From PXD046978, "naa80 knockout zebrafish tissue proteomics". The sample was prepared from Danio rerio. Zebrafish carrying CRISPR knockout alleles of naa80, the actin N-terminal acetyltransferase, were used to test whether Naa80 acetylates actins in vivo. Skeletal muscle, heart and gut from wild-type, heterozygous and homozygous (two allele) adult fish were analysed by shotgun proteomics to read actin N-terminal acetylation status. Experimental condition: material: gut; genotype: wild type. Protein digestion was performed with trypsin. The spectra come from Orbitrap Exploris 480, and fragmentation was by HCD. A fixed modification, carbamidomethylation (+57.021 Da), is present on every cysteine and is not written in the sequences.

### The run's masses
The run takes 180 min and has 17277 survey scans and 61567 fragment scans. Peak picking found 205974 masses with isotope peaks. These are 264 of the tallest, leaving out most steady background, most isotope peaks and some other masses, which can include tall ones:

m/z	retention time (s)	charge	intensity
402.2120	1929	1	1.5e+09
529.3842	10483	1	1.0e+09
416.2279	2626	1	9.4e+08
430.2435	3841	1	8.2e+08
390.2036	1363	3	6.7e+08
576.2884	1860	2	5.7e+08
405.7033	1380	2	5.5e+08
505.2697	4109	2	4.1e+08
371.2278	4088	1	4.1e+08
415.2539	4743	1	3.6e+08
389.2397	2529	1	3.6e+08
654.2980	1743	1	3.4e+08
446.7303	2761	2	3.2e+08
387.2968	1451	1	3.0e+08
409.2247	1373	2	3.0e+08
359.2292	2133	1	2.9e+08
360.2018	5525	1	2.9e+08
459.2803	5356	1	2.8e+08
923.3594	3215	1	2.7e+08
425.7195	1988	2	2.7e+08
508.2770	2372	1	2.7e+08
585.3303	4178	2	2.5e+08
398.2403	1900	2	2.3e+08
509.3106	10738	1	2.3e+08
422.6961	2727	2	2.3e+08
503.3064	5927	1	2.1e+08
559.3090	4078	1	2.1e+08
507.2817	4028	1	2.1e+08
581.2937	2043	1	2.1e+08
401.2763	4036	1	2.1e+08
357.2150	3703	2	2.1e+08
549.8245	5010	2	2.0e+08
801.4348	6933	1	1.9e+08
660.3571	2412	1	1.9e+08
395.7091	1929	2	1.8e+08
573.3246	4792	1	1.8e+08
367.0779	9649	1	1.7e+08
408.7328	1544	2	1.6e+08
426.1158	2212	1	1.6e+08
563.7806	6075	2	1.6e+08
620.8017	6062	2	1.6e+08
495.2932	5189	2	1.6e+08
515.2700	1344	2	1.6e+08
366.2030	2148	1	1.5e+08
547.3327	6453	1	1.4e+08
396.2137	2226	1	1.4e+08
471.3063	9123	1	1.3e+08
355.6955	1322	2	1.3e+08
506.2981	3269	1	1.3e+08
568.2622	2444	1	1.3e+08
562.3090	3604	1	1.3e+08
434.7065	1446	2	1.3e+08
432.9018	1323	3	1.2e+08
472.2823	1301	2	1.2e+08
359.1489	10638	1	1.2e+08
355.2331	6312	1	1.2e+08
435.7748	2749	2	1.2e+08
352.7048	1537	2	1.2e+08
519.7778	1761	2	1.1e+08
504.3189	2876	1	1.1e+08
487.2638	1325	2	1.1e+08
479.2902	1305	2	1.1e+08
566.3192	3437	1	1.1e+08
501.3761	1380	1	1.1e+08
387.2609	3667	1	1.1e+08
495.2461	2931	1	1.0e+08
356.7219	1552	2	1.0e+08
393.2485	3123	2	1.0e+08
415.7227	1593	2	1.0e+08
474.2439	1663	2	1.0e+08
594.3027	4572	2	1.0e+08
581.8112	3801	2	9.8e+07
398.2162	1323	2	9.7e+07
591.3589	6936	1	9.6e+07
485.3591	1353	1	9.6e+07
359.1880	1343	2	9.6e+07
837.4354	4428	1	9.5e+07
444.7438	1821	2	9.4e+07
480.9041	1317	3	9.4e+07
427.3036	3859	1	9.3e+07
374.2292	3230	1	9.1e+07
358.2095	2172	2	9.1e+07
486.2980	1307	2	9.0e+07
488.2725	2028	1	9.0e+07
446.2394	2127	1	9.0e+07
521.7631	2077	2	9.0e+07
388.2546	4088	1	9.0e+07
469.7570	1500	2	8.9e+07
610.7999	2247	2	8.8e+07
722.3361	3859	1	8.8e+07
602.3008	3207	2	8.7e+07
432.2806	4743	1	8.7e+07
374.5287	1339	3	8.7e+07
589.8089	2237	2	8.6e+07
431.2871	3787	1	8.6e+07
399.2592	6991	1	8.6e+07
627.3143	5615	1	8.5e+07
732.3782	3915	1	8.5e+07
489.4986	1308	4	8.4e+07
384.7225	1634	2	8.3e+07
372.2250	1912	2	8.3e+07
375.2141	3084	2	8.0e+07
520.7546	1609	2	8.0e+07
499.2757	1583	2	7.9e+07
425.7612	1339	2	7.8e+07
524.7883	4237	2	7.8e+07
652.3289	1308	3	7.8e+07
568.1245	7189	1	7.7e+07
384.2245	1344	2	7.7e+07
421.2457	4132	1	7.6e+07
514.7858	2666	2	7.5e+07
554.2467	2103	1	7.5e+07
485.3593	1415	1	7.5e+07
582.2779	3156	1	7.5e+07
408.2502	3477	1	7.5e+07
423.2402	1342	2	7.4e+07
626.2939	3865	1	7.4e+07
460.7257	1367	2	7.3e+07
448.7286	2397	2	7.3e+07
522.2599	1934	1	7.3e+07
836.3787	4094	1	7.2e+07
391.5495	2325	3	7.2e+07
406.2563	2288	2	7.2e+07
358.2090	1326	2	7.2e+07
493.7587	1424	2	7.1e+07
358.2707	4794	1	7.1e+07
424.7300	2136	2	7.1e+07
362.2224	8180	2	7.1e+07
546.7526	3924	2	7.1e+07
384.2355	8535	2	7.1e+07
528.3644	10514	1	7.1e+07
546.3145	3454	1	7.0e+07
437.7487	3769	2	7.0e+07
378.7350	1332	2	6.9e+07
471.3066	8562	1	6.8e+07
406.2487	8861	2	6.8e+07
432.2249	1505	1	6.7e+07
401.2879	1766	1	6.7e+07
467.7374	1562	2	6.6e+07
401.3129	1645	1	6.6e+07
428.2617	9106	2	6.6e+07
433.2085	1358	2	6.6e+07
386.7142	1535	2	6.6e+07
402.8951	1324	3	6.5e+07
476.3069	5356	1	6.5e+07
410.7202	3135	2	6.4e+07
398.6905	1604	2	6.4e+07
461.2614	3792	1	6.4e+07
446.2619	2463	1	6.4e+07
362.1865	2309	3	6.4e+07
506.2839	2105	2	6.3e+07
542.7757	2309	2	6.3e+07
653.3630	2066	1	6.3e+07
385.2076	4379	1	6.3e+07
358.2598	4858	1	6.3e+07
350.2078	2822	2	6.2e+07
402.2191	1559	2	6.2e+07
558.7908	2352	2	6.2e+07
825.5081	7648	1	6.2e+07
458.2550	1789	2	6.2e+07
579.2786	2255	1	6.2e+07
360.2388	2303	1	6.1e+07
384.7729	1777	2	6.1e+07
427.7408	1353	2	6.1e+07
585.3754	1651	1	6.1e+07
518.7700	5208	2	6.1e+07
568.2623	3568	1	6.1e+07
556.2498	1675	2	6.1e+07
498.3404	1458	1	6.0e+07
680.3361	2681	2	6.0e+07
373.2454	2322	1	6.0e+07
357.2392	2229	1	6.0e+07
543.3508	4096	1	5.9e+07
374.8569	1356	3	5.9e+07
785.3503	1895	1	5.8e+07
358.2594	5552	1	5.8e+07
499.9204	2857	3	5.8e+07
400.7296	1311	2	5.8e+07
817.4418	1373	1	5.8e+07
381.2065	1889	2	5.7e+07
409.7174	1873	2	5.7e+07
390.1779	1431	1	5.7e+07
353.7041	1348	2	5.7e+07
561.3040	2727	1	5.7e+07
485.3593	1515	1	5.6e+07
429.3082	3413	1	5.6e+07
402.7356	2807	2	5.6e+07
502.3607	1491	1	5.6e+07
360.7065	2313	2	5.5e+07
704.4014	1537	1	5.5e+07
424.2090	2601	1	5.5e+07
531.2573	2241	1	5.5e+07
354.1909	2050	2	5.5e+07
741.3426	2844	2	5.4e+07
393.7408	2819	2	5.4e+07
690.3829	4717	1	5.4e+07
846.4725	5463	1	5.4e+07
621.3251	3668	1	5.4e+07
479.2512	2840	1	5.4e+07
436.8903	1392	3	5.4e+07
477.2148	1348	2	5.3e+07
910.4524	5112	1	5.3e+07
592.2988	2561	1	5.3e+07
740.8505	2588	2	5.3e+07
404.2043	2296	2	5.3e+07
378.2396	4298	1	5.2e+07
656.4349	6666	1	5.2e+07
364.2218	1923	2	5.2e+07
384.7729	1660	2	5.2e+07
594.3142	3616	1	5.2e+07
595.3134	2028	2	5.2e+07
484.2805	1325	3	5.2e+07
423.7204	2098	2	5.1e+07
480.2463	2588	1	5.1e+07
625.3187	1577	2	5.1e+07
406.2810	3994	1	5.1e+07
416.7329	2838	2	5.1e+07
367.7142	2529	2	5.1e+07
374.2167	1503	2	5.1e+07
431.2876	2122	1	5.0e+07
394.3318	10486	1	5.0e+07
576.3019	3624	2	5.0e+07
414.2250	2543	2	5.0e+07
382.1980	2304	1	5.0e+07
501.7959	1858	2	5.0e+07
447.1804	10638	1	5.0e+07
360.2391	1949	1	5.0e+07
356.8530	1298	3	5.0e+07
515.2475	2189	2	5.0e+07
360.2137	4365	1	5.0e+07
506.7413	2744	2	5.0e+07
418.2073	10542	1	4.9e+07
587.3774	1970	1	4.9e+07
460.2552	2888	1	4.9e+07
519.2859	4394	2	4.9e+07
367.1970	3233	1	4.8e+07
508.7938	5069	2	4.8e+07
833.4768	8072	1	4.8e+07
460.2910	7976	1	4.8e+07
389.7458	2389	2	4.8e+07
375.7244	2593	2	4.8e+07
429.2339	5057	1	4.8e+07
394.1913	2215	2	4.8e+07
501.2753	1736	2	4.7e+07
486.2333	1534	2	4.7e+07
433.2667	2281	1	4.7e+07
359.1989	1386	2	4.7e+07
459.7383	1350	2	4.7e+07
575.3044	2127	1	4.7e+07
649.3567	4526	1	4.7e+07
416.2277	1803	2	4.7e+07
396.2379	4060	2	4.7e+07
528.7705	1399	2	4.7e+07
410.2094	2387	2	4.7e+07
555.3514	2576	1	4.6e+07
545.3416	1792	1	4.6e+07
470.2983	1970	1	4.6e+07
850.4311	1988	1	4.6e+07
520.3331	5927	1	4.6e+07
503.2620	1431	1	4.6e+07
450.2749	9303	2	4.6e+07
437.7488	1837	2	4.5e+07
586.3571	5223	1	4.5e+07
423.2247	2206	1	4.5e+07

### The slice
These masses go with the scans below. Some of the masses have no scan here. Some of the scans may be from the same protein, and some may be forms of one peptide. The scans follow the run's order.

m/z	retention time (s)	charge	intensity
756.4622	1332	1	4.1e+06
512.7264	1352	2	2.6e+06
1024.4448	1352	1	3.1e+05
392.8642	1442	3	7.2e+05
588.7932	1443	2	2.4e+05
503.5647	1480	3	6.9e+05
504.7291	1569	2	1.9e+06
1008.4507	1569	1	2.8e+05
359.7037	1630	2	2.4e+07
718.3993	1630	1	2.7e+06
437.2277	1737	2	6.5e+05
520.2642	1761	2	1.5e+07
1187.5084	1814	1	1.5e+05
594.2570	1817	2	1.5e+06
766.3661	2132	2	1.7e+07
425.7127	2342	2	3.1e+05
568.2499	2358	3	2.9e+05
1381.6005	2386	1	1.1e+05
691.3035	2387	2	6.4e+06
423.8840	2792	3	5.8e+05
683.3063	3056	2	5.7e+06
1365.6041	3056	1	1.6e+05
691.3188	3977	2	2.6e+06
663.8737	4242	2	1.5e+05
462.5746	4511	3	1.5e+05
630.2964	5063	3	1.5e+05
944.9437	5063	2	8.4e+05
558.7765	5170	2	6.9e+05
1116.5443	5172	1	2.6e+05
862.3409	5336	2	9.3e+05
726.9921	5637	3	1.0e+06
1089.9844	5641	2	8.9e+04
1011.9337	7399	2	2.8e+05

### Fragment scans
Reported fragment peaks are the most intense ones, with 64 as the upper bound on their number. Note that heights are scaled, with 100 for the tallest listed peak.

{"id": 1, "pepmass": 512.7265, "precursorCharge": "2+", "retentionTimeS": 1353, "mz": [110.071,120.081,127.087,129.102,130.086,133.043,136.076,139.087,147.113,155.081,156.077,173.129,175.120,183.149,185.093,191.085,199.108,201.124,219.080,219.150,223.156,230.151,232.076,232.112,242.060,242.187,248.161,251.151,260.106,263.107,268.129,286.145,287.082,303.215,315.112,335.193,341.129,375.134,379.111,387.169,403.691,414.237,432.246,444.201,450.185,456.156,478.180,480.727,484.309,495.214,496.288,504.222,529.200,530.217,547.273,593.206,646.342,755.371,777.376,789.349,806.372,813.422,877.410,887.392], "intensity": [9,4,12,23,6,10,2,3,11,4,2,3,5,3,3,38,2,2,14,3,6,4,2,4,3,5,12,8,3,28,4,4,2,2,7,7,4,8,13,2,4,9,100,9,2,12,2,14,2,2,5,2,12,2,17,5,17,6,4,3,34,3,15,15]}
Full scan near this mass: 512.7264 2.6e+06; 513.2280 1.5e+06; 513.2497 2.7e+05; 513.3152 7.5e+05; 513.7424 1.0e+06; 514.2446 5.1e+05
Sequence: M(+15.99)ACVDPSTK
Certainty: near certain
Other possibilities: n/a
From: Nucleophosmin (npm1a, E7FCU0)
Assigned peaks: y_1-H2O = 129.102; y_1-NH3 = 130.086; imm C(cam) = 133.043; y_1 = 147.113; b_2-CH4SO = 155.081; int. PS = 185.093; a_2 = 191.085; b_2 = 219.080; y_2-H2O = 230.151; int. AC = 232.076; int. CV-CO = 232.112; y_2 = 248.161; int. CV = 260.106; b_3-CH4SO = 315.112; y_3 = 335.193; int. CVD = 375.134; b_3 = 379.111; y_7++ = 403.691; y_4-H2O = 414.237; y_4 = 432.246; a_4 = 450.185; b_4 = 478.180; p-CH4SO++ = 480.727; y_5 = 547.273; b_5 = 593.206; y_6 = 646.342; y_7-NH3 = 789.349; y_7 = 806.372; y_8 = 877.410

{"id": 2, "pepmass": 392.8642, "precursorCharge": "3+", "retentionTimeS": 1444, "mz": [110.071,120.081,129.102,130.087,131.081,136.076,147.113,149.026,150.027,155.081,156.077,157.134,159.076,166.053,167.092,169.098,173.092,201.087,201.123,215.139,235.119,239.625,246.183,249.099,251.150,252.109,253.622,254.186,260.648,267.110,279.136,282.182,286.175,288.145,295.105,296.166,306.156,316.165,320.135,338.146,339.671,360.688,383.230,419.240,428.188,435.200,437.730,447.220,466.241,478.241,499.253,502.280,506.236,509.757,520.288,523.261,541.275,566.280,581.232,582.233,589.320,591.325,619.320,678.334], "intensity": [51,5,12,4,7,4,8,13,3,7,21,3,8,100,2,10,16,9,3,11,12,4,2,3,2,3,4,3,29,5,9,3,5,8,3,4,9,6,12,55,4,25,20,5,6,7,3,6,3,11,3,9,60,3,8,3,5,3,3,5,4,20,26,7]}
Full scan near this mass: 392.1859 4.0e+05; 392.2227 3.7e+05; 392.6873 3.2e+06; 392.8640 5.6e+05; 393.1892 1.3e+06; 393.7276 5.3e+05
Sequence: TGSGPVHISGQH
Certainty: very likely
Other possibilities: n/a
From: Nucleophosmin (npm1a, E7FCU0)
Assigned peaks: imm H = 110.071; a_2 = 131.081; y_1 = 156.077; b_2 = 159.076; y_2-NH3 = 267.110; y_6++ = 339.671; y_4 = 428.188; y_8++ = 437.730; y_9++ = 466.241; b_6 = 499.253; y_10++ = 509.757; y_5-H2O = 523.261; y_5 = 541.275; y_6 = 678.334

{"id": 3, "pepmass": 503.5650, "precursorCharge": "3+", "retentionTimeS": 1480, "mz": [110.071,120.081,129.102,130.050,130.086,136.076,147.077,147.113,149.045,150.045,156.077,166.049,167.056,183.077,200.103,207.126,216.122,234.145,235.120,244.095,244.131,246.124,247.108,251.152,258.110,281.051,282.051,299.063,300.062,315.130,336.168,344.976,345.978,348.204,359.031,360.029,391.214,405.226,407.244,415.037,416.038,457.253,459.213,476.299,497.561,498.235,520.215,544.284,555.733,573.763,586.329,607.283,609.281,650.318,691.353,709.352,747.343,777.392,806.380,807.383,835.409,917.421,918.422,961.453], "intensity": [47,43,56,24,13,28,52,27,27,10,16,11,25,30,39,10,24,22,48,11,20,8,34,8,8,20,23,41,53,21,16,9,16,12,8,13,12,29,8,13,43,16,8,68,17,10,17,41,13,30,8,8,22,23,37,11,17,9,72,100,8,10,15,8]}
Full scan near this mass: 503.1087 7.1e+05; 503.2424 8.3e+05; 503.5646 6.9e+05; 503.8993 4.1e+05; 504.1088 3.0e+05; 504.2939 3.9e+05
Sequence: QYAGQDHEQAFSK
Certainty: near certain
Other possibilities: n/a
From: Sigma non-opioid intracellular receptor 1 (sigmar1, Q7ZWG9)
Assigned peaks: imm H = 110.071; imm F = 120.081; y_1-H2O = 129.102; y_1-NH3 = 130.086; imm Y = 136.076; y_1 = 147.113; y_2 = 234.145; p-H2O+++ = 497.561; b_9-H2O++ = 520.215; b_10-H2O++ = 555.733; y_10++ = 573.763; y_11++ = 609.281; y_6 = 709.352

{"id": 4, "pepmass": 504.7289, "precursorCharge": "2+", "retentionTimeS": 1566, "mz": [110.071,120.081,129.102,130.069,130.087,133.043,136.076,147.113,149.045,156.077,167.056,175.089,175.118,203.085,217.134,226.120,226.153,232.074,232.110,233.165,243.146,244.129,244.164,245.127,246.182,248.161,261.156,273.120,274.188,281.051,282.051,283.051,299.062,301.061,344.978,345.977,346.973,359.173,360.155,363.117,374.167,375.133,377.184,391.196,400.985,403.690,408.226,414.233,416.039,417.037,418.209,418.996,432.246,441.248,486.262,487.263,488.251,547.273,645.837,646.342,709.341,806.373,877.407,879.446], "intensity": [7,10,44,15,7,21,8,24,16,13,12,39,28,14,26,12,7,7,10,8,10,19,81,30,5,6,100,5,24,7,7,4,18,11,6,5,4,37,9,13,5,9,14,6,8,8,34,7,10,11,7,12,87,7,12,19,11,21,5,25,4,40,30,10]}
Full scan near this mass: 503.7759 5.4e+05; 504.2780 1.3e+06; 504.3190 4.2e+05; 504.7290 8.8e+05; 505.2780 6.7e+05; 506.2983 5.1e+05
Relative to scan 1, this peptide measures about 16.00 Da lighter. The peaks in common include scan 1's y_1, y_2, y_4, y_5, y_6, y_7, y_7++ and y_8. Moved by the same mass: scan 1's b_2 to 203.085, b_3 to 363.117.
Sequence: MACVDPSTK
Certainty: near certain
Other possibilities: n/a
From: Nucleophosmin (npm1a, E7FCU0)
Assigned peaks: y_1-H2O = 129.102; y_1-NH3 = 130.087; imm C(cam) = 133.043; y_1 = 147.113; a_2 = 175.089; b_2 = 203.085; y_2 = 248.161; b_3 = 363.117; int. CVD = 375.133; y_7++ = 403.690; y_4-H2O = 414.233; y_4 = 432.246; y_5 = 547.273; y_6 = 646.342; y_7 = 806.373; y_8 = 877.407

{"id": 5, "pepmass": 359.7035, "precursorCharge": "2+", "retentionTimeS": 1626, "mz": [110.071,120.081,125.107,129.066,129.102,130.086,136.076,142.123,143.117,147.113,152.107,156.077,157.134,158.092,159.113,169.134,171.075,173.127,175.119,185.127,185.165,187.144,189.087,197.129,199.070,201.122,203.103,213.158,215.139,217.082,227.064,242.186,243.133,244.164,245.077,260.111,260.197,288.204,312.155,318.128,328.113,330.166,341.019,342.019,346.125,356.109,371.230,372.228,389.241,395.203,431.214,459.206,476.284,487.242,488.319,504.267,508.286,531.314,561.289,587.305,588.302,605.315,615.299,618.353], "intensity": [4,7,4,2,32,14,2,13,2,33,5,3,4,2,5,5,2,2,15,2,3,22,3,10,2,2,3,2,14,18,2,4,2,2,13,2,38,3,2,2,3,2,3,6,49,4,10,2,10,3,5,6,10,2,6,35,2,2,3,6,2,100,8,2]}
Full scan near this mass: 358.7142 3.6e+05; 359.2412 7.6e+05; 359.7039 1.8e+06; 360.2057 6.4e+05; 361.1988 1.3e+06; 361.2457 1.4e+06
Sequence: LTESGVL
Certainty: very likely
Other possibilities: n/a
From: Sigma non-opioid intracellular receptor 1 (sigmar1, Q7ZWG9)
Assigned peaks: a_2 = 187.144; b_2-H2O = 197.129; y_2-H2O = 213.158; b_2 = 215.139; int. TES = 318.128; b_4 = 431.214; y_5 = 504.267; b_6 = 587.305; y_6 = 605.315

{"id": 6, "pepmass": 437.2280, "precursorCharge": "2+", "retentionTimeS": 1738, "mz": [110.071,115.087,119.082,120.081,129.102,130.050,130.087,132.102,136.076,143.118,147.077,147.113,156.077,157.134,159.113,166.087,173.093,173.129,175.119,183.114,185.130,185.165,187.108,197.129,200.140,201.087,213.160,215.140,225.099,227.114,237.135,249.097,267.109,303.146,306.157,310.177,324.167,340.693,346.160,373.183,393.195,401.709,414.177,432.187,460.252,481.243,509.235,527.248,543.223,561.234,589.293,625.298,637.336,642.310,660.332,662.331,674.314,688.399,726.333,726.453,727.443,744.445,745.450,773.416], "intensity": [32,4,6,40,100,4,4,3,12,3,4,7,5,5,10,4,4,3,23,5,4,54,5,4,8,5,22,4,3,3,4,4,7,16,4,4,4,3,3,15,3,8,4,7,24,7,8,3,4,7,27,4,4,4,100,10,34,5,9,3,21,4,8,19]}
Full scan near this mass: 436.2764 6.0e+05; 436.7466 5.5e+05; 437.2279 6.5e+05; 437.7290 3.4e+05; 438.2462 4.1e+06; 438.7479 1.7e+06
Sequence: AKLEEHF
Certainty: near certain
Other possibilities: n/a
From: Importin-5 (kpnb3, B8JHR9)
Assigned peaks: imm H = 110.071; imm F = 120.081; y_1 = 166.087; b_2-NH3 = 183.114; b_2 = 200.140; y_2 = 303.146; y_6-NH3++ = 393.195; y_6++ = 401.709; y_3-H2O = 414.177; y_3 = 432.187; int. LEEH = 509.235; y_4-H2O = 543.223; y_4 = 561.234; y_5 = 674.314

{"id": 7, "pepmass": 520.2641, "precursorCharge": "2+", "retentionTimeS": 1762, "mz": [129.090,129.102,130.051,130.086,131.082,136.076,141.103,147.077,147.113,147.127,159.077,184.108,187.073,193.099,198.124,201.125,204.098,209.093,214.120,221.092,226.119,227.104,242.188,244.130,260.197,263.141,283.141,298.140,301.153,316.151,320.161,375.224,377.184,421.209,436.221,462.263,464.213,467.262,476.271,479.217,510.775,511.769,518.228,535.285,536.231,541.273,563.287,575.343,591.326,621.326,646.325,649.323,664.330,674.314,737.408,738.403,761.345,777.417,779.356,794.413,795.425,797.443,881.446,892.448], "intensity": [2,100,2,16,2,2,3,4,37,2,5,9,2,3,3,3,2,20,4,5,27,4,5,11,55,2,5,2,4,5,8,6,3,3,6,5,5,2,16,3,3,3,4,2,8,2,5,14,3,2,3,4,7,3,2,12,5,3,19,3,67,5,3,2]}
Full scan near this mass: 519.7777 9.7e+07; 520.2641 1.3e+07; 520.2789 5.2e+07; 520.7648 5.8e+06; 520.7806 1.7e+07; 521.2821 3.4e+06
Sequence: TGSGPVHISGQ
Certainty: likely
Other possibilities: n/a
From: Nucleophosmin (npm1a, E7FCU0), if the peptide is right
Assigned peaks: y_1-NH3 = 130.051; a_2 = 131.082; y_1 = 147.077; b_2 = 159.077; y_2-NH3 = 187.073; y_2 = 204.098; y_5 = 541.273; y_8 = 794.413; y_9 = 881.446

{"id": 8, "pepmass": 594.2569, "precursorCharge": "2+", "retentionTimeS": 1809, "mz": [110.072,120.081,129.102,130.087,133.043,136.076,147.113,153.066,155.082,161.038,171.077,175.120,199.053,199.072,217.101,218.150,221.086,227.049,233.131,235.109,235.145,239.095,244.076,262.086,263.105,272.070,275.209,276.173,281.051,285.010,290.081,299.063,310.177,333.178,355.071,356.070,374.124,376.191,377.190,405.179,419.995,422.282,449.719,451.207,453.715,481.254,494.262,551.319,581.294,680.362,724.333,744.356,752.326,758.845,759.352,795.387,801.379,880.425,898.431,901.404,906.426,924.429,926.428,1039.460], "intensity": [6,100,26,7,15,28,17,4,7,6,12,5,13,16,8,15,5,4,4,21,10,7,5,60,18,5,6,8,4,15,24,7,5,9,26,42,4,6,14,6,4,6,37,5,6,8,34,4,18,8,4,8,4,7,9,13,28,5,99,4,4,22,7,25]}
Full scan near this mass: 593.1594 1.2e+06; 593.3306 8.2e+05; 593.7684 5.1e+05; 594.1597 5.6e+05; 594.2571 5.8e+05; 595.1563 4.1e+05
Sequence: CEPGYSPSYK
Certainty: near certain
Other possibilities: n/a
From: Cathepsin B (ctsba, Q6PH75)
Assigned peaks: y_1-H2O = 129.102; y_1-NH3 = 130.087; a_1 = 133.043; imm Y = 136.076; y_1 = 147.113; int. PG = 155.082; a_2 = 262.086; b_2-H2O = 272.070; b_2 = 290.081; y_2 = 310.177; int. PGYS = 405.179; y_8++ = 449.719; y_4 = 494.262; y_5 = 581.294; y_6 = 744.356; y_7 = 801.379; y_8-H2O = 880.425; y_8 = 898.431
Probable second peptide in the scan: FDEDEEFKK [z=2] - b_2 = 263.105; y_2 = 275.209; y_4 = 551.319; y_5 = 680.362; y_6 = 795.387; y_7 = 924.429; y_8 = 1039.460

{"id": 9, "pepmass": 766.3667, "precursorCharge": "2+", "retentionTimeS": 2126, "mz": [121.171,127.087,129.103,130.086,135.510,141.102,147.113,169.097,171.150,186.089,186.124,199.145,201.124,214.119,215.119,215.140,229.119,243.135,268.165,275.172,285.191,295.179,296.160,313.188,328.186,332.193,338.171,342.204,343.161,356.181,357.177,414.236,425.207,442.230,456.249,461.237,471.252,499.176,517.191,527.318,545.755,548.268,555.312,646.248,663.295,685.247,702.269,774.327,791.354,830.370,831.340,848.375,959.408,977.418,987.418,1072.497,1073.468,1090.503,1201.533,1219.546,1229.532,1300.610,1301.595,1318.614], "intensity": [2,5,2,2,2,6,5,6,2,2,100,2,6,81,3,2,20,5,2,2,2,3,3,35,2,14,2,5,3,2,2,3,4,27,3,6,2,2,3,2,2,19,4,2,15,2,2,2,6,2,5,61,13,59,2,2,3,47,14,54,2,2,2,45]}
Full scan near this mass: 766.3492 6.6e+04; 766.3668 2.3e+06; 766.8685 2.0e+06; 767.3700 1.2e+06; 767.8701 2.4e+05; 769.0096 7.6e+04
Sequence: NVVEIEGQDSEGQK
Certainty: near certain
Other possibilities: n/a
From: Nucleophosmin (npm1a, E7FCU0)
Assigned peaks: y_1-H2O = 129.103; y_1-NH3 = 130.086; y_1 = 147.113; int. VV-CO = 171.150; int. GQ = 186.089; a_2 = 186.124; int. VV = 199.145; int. VE-CO = 201.124; b_2 = 214.119; int. EI-CO = 215.140; int. VE = 229.119; int. EI = 243.135; y_2 = 275.172; a_3 = 285.191; b_3-H2O = 295.179; b_3-NH3 = 296.160; b_3 = 313.188; int. VVE = 328.186; y_3 = 332.193; int. VEI = 342.204; a_4 = 414.236; b_4-NH3 = 425.207; b_4 = 442.230; y_4 = 461.237; a_5 = 527.318; y_10++ = 545.755; y_5 = 548.268; b_5 = 555.312; y_6 = 663.295; y_7-NH3 = 774.327; y_7 = 791.354; y_8-H2O = 830.370; y_8 = 848.375; y_9-H2O = 959.408; y_9 = 977.418; y_10-H2O = 1072.497; y_10-NH3 = 1073.468; y_10 = 1090.503; y_11-H2O = 1201.533; y_11 = 1219.546; y_12-H2O = 1300.610; y_12-NH3 = 1301.595; y_12 = 1318.614

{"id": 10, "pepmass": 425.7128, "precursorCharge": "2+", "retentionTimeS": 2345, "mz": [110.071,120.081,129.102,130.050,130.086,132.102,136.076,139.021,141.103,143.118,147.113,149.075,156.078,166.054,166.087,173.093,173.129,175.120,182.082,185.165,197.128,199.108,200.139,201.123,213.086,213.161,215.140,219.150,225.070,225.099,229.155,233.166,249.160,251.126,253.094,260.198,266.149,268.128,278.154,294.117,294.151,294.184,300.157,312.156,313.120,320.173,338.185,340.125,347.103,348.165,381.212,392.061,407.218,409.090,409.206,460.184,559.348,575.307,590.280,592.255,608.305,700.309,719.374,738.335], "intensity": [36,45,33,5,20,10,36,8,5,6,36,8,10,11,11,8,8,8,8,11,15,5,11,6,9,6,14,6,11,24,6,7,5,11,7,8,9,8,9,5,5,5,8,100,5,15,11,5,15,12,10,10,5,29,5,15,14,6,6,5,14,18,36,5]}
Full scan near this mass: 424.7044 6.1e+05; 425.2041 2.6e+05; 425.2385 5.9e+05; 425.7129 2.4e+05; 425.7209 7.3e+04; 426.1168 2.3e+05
Sequence: MCDALIK
Certainty: likely
Other possibilities: n/a
From: Importin-5 (kpnb3, B8JHR9), if the peptide is right
Assigned peaks: y_1-H2O = 129.102; y_1-NH3 = 130.086; y_1 = 147.113; y_2 = 260.198; y_5 = 559.348; y_6 = 719.374

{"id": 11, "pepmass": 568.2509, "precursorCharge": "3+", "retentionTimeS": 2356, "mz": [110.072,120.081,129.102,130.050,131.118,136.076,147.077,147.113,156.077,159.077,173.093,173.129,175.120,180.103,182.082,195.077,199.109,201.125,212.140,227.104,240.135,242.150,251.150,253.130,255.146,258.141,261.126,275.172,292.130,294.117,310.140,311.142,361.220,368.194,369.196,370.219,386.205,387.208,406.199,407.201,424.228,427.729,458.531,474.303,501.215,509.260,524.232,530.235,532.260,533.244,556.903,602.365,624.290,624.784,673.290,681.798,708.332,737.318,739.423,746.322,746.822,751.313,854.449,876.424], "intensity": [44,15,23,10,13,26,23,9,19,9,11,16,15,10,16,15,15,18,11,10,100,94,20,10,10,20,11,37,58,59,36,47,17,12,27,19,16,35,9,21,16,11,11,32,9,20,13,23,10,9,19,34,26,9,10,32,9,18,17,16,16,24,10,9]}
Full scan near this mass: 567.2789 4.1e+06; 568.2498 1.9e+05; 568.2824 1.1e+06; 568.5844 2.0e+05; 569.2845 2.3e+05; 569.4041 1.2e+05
Sequence: NPEDDDYDHQLSVR
Certainty: near certain
Other possibilities: n/a
From: Nucleophosmin (npm1a, E7FCU0)
Assigned peaks: imm H = 110.072; imm Y = 136.076; y_1 = 175.120; b_2-NH3 = 195.077; y_3 = 361.220; y_6++ = 370.219; y_7++ = 427.729; y_4 = 474.303; y_8++ = 509.260; y_13+++ = 530.235; y_5 = 602.365; y_10++ = 624.290; y_11-NH3++ = 673.290; y_11++ = 681.798; y_12-H2O++ = 737.318; y_6 = 739.423; y_12++ = 746.322; y_12++ isotope = 746.822; y_7 = 854.449

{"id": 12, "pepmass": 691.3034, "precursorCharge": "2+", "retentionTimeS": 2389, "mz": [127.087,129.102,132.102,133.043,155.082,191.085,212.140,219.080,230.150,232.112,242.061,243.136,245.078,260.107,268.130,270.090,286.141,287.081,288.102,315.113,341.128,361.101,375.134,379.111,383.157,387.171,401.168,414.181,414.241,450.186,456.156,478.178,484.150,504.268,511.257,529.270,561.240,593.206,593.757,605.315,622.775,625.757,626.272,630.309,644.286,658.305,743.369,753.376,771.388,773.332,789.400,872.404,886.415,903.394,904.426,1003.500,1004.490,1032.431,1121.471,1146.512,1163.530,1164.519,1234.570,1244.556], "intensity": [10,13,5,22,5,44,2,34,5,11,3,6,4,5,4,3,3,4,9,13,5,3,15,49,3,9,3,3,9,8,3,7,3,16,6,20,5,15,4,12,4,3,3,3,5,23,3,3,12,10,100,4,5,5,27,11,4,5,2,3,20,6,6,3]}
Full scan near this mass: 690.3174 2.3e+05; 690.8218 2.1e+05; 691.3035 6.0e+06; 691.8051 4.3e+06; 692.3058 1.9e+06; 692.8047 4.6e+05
Relative to scan 1, the neutral mass is about 357.15 Da heavier. Shared peaks include that scan's b_2, b_3, b_4 and b_5. Moved by the same mass: scan 1's y_1 to 504.268 (y_4 here), y_2 to 605.315 (y_5 here), y_4 to 789.400 (y_7 here), y_5 to 904.426 (y_8 here), y_6 to 1003.500 (y_9 here).
Sequence: M(+15.99)ACVDPSTKDEL
Certainty: near certain
Other possibilities: n/a
From: Nucleophosmin (npm1a, E7FCU0)
Assigned peaks: y_1 = 132.102; imm C(cam) = 133.043; b_2-CH4SO = 155.082; a_2 = 191.085; int. TK-H2O = 212.140; b_2 = 219.080; int. TK = 230.150; int. CV-CO = 232.112; y_2-H2O = 243.136; int. DE = 245.078; int. CV = 260.107; int. PST-H2O = 268.130; int. PST = 286.141; b_3-CH4SO = 315.113; b_3-H2O = 361.101; int. CVD = 375.134; b_3 = 379.111; int. DPST = 401.168; b_4-CH4SO = 414.181; a_4 = 450.186; b_4 = 478.178; y_4 = 504.268; b_10++ = 561.240; b_5 = 593.206; y_5 = 605.315; b_11++ = 625.757; int. PSTKDE = 658.305; y_7-H2O = 771.388; y_7 = 789.400; y_8-H2O = 886.415; y_8 = 904.426; y_9 = 1003.500; b_10 = 1121.471; y_10-NH3 = 1146.512; y_10 = 1163.530; y_11 = 1234.570

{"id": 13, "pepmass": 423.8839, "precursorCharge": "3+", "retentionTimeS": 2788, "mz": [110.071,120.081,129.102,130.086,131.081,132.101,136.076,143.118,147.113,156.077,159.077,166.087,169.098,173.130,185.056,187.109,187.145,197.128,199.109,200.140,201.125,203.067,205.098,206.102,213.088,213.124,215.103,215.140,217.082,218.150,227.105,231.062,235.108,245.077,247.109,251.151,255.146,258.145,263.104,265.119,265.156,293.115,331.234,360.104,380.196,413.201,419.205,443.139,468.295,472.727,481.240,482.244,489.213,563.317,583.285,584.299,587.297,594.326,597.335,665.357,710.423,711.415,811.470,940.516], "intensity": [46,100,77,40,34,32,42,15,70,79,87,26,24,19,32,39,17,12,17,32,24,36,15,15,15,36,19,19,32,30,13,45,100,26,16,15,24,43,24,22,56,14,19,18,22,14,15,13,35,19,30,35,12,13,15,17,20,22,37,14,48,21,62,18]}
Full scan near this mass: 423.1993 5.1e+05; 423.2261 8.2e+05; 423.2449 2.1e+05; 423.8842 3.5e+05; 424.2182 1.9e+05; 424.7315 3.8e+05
Sequence: VDDETLEHLAK
Certainty: near certain
Other possibilities: n/a
From: Golgi to ER traffic protein 4 homolog (get4, F1R3Y3)
Assigned peaks: imm H = 110.071; y_1-H2O = 129.102; y_1-NH3 = 130.086; y_1 = 147.113; a_2 = 187.109; y_2-H2O = 200.140; y_2-NH3 = 201.125; b_2 = 215.103; y_2 = 218.150; y_3 = 331.234; int. DDE = 360.104; int. LEH = 380.196; y_4 = 468.295; int. TLEH = 481.240; y_5 = 597.335; y_6 = 710.423; y_7 = 811.470; y_8 = 940.516

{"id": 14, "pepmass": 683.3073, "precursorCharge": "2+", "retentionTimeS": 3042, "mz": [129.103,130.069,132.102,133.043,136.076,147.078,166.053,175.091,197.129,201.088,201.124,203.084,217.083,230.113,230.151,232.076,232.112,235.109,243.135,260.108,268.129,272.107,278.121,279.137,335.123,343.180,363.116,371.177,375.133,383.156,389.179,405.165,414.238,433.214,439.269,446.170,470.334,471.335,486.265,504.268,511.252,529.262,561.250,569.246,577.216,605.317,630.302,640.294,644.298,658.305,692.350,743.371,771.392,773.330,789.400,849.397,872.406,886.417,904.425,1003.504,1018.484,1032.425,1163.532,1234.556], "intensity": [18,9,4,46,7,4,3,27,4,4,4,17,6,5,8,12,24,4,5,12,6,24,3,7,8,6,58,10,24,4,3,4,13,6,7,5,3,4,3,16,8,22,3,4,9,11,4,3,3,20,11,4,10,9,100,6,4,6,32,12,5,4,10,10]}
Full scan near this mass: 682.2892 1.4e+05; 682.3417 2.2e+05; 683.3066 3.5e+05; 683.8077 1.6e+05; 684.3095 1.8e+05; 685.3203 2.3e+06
Compared with scan 12, the neutral mass is about 15.99 Da lighter. Recurring here: that scan's y_1, y_4, y_5, y_7, y_8, y_9, y_10 and y_11. Shifted by that mass: that scan's b_2 to 203.084, b_3 to 363.116, b_5 to 577.216.
Sequence: MACVDPSTKDEL
Certainty: near certain
Other possibilities: n/a
From: Nucleophosmin (npm1a, E7FCU0)
Assigned peaks: y_1 = 132.102; imm C(cam) = 133.043; a_2 = 175.091; b_2 = 203.084; int. TK = 230.151; int. AC = 232.076; int. CV-CO = 232.112; y_2-H2O = 243.135; int. CV = 260.108; a_3 = 335.123; b_3 = 363.116; int. CVD = 375.133; int. PSTK = 414.238; int. ACVD = 446.170; y_4-H2O = 486.265; y_4 = 504.268; int. PSTKD = 529.262; b_5 = 577.216; y_5 = 605.317; int. PSTKDE = 658.305; y_6 = 692.350; y_7-H2O = 771.392; y_7 = 789.400; y_8-H2O = 886.417; y_8 = 904.425; y_9 = 1003.504; y_10 = 1163.532; y_11 = 1234.556

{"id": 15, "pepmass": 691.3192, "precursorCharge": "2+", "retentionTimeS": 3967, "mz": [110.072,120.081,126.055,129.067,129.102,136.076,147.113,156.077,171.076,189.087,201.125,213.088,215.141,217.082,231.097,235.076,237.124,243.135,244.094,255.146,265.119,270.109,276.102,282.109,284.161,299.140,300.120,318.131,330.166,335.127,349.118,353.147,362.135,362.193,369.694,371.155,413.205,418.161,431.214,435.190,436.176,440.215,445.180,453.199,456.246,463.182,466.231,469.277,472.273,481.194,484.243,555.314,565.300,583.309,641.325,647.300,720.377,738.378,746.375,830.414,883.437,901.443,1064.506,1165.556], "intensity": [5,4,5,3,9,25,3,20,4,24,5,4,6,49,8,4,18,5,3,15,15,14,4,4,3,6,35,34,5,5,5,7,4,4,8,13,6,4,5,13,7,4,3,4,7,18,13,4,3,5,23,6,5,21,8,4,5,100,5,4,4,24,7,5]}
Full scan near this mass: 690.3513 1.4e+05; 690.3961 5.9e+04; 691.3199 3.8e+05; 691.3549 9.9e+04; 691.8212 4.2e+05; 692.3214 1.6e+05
Sequence: SETYYPGDTIVH
Certainty: near certain
Other possibilities: n/a
From: Sigma non-opioid intracellular receptor 1 (sigmar1, Q7ZWG9)
Assigned peaks: imm H = 110.072; imm Y = 136.076; y_1 = 156.077; a_2 = 189.087; int. ET-H2O = 213.088; int. TI = 215.141; b_2 = 217.082; int. ET = 231.097; int. TY-CO = 237.124; y_2 = 255.146; int. TY = 265.119; int. PGD = 270.109; b_3-H2O = 300.120; b_3 = 318.131; int. DTI = 330.166; y_7++ = 369.694; int. PGDT = 371.155; a_4 = 453.199; b_4-H2O = 463.182; y_4 = 469.277; b_4 = 481.194; int. PGDTI = 484.243; int. PGDTIV = 583.309; y_6 = 641.325; y_7 = 738.378; y_8-H2O = 883.437; y_8 = 901.443; y_9 = 1064.506; y_10 = 1165.556

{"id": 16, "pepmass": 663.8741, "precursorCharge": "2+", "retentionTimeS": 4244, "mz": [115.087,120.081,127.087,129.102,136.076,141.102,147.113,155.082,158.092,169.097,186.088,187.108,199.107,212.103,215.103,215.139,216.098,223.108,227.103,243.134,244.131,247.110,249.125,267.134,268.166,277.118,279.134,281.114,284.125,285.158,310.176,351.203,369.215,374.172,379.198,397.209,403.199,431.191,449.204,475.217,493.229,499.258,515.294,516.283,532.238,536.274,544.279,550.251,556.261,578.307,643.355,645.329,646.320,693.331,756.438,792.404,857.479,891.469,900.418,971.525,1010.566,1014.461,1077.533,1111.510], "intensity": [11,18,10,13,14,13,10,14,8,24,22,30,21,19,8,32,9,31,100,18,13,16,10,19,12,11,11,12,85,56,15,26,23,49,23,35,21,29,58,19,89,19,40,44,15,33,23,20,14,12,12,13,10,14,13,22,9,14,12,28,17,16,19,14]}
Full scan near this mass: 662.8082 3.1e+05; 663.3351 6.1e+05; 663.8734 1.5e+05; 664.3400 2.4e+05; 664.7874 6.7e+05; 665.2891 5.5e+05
Sequence: ELINTLQPGSVR
Certainty: very likely
Other possibilities: n/a
From: Calponin (cnn1b, A0A0R4IGU0)
Assigned peaks: y_1-NH3 = 158.092; a_2 = 215.139; b_2 = 243.134; y_5 = 515.294; y_6 = 643.355; y_7 = 756.438; y_8 = 857.479; y_9 = 971.525

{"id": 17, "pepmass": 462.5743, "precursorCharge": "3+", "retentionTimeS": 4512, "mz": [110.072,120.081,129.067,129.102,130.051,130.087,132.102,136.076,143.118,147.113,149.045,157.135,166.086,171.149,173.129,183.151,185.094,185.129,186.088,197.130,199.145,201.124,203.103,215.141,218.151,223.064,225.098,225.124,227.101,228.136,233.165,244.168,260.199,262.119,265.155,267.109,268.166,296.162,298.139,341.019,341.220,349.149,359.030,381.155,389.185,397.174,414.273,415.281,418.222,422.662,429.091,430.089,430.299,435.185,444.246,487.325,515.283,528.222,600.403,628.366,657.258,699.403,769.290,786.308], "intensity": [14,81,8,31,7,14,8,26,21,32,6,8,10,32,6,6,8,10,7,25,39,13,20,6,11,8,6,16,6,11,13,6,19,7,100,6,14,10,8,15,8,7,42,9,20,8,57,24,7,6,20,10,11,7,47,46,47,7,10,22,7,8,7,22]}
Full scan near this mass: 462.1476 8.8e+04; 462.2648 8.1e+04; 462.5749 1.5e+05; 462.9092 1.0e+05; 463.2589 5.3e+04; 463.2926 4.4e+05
Sequence: NEHFEELGGILK
Certainty: near certain
Other possibilities: n/a
From: Importin-5 (kpnb3, B8JHR9)
Assigned peaks: imm H = 110.072; imm F = 120.081; y_1-H2O = 129.102; y_1-NH3 = 130.087; y_1 = 147.113; int. LGG = 228.136; y_5++ = 244.168; y_2 = 260.199; int. LGGI = 341.220; b_3 = 381.155; y_4 = 430.299; y_5 = 487.325; b_4 = 528.222; y_6 = 600.403; b_5 = 657.258; b_6-NH3 = 769.290; b_6 = 786.308

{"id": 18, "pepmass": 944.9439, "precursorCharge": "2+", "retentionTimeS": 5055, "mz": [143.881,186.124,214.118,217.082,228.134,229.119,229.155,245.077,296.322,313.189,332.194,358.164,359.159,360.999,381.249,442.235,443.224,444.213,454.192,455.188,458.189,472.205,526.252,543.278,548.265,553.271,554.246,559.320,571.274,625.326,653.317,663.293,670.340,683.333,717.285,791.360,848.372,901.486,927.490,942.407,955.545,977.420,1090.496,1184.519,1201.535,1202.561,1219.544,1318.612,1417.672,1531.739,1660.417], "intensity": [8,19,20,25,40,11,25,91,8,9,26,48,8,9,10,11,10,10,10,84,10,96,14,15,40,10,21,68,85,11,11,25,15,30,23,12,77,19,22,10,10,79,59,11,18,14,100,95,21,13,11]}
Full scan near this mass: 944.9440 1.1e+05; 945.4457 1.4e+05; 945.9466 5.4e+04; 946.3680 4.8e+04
Relative to scan 9, this peptide measures about 357.15 Da heavier. Recurring here: that scan's y_5, y_6, y_7, y_8, y_9, y_10, y_11 and y_12. Shifted by that mass: that scan's b_2 to 571.274 (b_5 here), b_3 to 670.340 (b_6 here).
Sequence: DELNVVEIEGQDSEGQK
Certainty: near certain
Other possibilities: n/a
From: Nucleophosmin (npm1a, E7FCU0)
Assigned peaks: int. NV-CO = 186.124; int. NV = 214.118; a_2 = 217.082; int. LN = 228.134; int. VE = 229.119; b_2 = 245.077; int. NVV = 313.189; y_3 = 332.194; b_3 = 358.164; y_4-H2O = 443.224; y_4-NH3 = 444.213; b_4-H2O = 454.192; b_4 = 472.205; a_5 = 543.278; y_5 = 548.265; b_5-H2O = 553.271; b_5-NH3 = 554.246; b_5 = 571.274; b_6-NH3 = 653.317; y_6 = 663.293; b_6 = 670.340; y_7 = 791.360; y_8 = 848.372; y_9 = 977.420; y_10 = 1090.496; y_11-H2O = 1201.535; y_11 = 1219.544; y_12 = 1318.612; y_13 = 1417.672; y_14 = 1531.739

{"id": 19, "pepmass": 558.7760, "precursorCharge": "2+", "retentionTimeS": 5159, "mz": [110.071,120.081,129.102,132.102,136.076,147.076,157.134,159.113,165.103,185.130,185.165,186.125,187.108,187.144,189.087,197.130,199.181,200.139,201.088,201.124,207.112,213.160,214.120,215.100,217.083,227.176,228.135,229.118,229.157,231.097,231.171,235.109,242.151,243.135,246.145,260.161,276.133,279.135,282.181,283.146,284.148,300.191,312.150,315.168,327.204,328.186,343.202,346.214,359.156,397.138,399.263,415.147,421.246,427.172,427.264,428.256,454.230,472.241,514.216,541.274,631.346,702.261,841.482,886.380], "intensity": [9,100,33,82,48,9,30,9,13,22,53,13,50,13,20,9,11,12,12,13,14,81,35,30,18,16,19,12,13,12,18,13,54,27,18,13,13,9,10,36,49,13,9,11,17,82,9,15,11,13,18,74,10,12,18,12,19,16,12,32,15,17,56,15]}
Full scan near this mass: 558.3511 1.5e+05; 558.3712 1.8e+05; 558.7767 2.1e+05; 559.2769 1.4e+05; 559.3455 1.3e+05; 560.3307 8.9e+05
Sequence: AIGTEPDSDVL
Certainty: near certain
Other possibilities: n/a
From: Importin-5 (kpnb3, B8JHR9)
Assigned peaks: y_1 = 132.102; a_2 = 157.134; b_2 = 185.130; y_2-H2O = 213.160; y_2 = 231.171; b_3 = 242.151; y_3-H2O = 328.186; b_4 = 343.202; int. PDSD = 415.147; b_5-H2O = 454.230; b_5 = 472.241; int. PDSDV = 514.216; b_9 = 886.380

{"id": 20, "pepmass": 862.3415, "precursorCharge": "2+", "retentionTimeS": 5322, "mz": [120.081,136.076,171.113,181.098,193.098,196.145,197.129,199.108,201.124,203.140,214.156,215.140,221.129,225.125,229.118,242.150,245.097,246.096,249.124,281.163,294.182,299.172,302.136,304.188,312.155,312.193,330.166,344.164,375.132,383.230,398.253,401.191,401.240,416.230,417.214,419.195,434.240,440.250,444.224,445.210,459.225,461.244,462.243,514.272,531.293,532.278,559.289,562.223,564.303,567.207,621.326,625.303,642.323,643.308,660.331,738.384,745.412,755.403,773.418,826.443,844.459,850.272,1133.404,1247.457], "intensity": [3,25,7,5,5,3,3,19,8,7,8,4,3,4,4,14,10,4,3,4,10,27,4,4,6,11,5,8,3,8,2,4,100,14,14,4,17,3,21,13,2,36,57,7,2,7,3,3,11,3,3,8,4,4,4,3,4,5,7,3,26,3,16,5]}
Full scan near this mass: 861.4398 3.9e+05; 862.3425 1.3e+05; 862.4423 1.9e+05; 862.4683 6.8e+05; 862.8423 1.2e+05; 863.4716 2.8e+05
Sequence: DITFNPEDDDYDHQ
Certainty: likely
Other possibilities: n/a
From: Nucleophosmin (npm1a, E7FCU0), if the peptide is right
Assigned peaks: imm F = 120.081; imm Y = 136.076; a_2 = 201.124; b_2 = 229.118; b_3-H2O = 312.155; b_3 = 330.166; b_4-H2O = 459.225; y_4 = 562.223; y_9++ = 567.207; y_9 = 1133.404; y_10 = 1247.457

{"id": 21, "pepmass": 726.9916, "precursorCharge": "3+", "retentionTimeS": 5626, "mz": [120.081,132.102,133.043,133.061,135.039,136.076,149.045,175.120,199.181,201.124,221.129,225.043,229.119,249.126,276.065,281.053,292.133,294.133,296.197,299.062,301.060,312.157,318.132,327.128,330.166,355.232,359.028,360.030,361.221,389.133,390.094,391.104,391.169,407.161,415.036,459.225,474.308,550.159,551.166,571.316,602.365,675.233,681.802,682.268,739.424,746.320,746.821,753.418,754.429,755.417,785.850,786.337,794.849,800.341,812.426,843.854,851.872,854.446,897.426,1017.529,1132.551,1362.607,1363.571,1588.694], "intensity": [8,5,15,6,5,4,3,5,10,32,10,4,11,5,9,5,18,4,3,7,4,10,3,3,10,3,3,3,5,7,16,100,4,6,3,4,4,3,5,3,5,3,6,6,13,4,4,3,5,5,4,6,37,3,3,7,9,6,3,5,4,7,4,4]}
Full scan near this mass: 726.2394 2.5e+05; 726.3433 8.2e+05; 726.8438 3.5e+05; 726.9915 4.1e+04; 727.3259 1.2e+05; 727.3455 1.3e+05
Relative to scan 11, the neutral mass is about 476.22 Da heavier. Recurring here: scan 11's y_1, y_3, y_4, y_5, y_6, y_7, y_11++ and y_12++.
Sequence: DITFNPEDDDYDHQLSVR
Certainty: near certain
Other possibilities: n/a
From: Nucleophosmin (npm1a, E7FCU0)
Assigned peaks: imm F = 120.081; imm Y = 136.076; y_1 = 175.120; a_2 = 201.124; b_2 = 229.119; b_3-H2O = 312.157; b_3 = 330.166; y_3 = 361.221; b_4-H2O = 459.225; y_4 = 474.308; y_5 = 602.365; y_11++ = 681.802; y_6 = 739.424; y_12++ = 746.320; y_12++ isotope = 746.821; y_13-H2O++ = 785.850; y_13-NH3++ = 786.337; y_13++ = 794.849; b_7-NH3 = 800.341; y_14++ = 851.872; y_7 = 854.446; y_8 = 1017.529; y_9 = 1132.551; y_11 = 1362.607; y_13 = 1588.694

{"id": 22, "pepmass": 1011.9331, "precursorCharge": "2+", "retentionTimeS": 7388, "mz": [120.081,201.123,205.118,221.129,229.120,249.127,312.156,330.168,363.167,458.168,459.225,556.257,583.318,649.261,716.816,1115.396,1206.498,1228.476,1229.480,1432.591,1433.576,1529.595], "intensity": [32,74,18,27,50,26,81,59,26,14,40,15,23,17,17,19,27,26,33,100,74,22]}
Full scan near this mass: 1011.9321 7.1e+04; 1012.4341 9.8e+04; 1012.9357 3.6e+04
Relative to scan 21, this peptide measures about 156.10 Da lighter. Shared peaks include that scan's b_2 and b_3. Shifted by that mass: that scan's y_3 to 205.118 (y_2 here), y_6 to 583.318 (y_5 here), y_11 to 1206.498 (y_10 here), y_13 to 1432.591 (y_12 here).
Sequence: DITFNPEDDDYDHQLSV
Certainty: very likely
Other possibilities: n/a
From: Nucleophosmin (npm1a, E7FCU0)
Assigned peaks: imm F = 120.081; a_2 = 201.123; y_2 = 205.118; int. TF-CO = 221.129; b_2 = 229.120; int. TF = 249.127; b_3-H2O = 312.156; b_3 = 330.168; int. TFN = 363.167; b_4-H2O = 459.225; y_5 = 583.318; y_10 = 1206.498; y_12 = 1432.591; y_13-NH3 = 1529.595

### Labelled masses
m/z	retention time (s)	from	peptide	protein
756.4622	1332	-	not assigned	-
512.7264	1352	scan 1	M(+15.99)ACVDPSTK	npm1a
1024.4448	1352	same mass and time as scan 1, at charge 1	M(+15.99)ACVDPSTK	npm1a
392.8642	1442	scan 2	TGSGPVHISGQH	npm1a
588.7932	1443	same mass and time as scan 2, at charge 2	TGSGPVHISGQH	npm1a
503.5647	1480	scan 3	QYAGQDHEQAFSK	sigmar1
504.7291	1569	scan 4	MACVDPSTK	npm1a
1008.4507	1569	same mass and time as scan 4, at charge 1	MACVDPSTK	npm1a
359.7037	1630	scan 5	LTESGVL	sigmar1
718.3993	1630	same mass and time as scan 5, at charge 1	LTESGVL	sigmar1
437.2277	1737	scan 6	AKLEEHF	kpnb3
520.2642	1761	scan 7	TGSGPVHISGQ (uncertain)	npm1a, if the peptide is right
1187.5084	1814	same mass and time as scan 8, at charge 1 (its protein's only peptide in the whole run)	CEPGYSPSYK	ctsba (rests on one peptide)
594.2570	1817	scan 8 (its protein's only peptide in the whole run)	CEPGYSPSYK	ctsba (rests on one peptide)
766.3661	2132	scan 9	NVVEIEGQDSEGQK	npm1a
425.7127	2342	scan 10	MCDALIK (uncertain)	kpnb3, if the peptide is right
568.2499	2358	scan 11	NPEDDDYDHQLSVR	npm1a
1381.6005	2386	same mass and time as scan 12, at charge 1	M(+15.99)ACVDPSTKDEL	npm1a
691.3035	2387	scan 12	M(+15.99)ACVDPSTKDEL	npm1a
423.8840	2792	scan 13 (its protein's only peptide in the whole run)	VDDETLEHLAK	get4 (rests on one peptide)
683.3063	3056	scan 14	MACVDPSTKDEL	npm1a
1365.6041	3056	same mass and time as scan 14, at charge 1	MACVDPSTKDEL	npm1a
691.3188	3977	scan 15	SETYYPGDTIVH	sigmar1
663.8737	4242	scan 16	ELINTLQPGSVR	cnn1b
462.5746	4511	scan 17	NEHFEELGGILK	kpnb3
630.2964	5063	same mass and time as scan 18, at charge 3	DELNVVEIEGQDSEGQK	npm1a
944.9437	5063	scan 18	DELNVVEIEGQDSEGQK	npm1a
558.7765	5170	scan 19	AIGTEPDSDVL	kpnb3
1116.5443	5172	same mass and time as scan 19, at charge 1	AIGTEPDSDVL	kpnb3
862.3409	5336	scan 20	DITFNPEDDDYDHQ (uncertain)	npm1a, if the peptide is right
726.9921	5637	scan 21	DITFNPEDDDYDHQLSVR	npm1a
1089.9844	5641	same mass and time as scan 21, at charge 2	DITFNPEDDDYDHQLSVR	npm1a
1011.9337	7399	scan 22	DITFNPEDDDYDHQLSV	npm1a

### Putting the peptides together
- Scans 1, 2, 4, 9, 11, 12, 14, 18, 21 and 22: 8 peptides of Nucleophosmin (npm1a, E7FCU0). These scans cover residues 22-65 and 98-109 of its 279 residues. Scans 7 and 20 may belong here too.
- Scans 3, 5 and 15: 3 peptides of Sigma non-opioid intracellular receptor 1 (sigmar1, Q7ZWG9). These scans cover residues 46-58, 141-152 and 216-222 of its 222 residues.
- Scans 6, 17 and 19: 3 peptides of Importin-5 (kpnb3, B8JHR9). These scans cover residues 752-762 and 783-801 of its 1093 residues. Scan 10 may belong here too.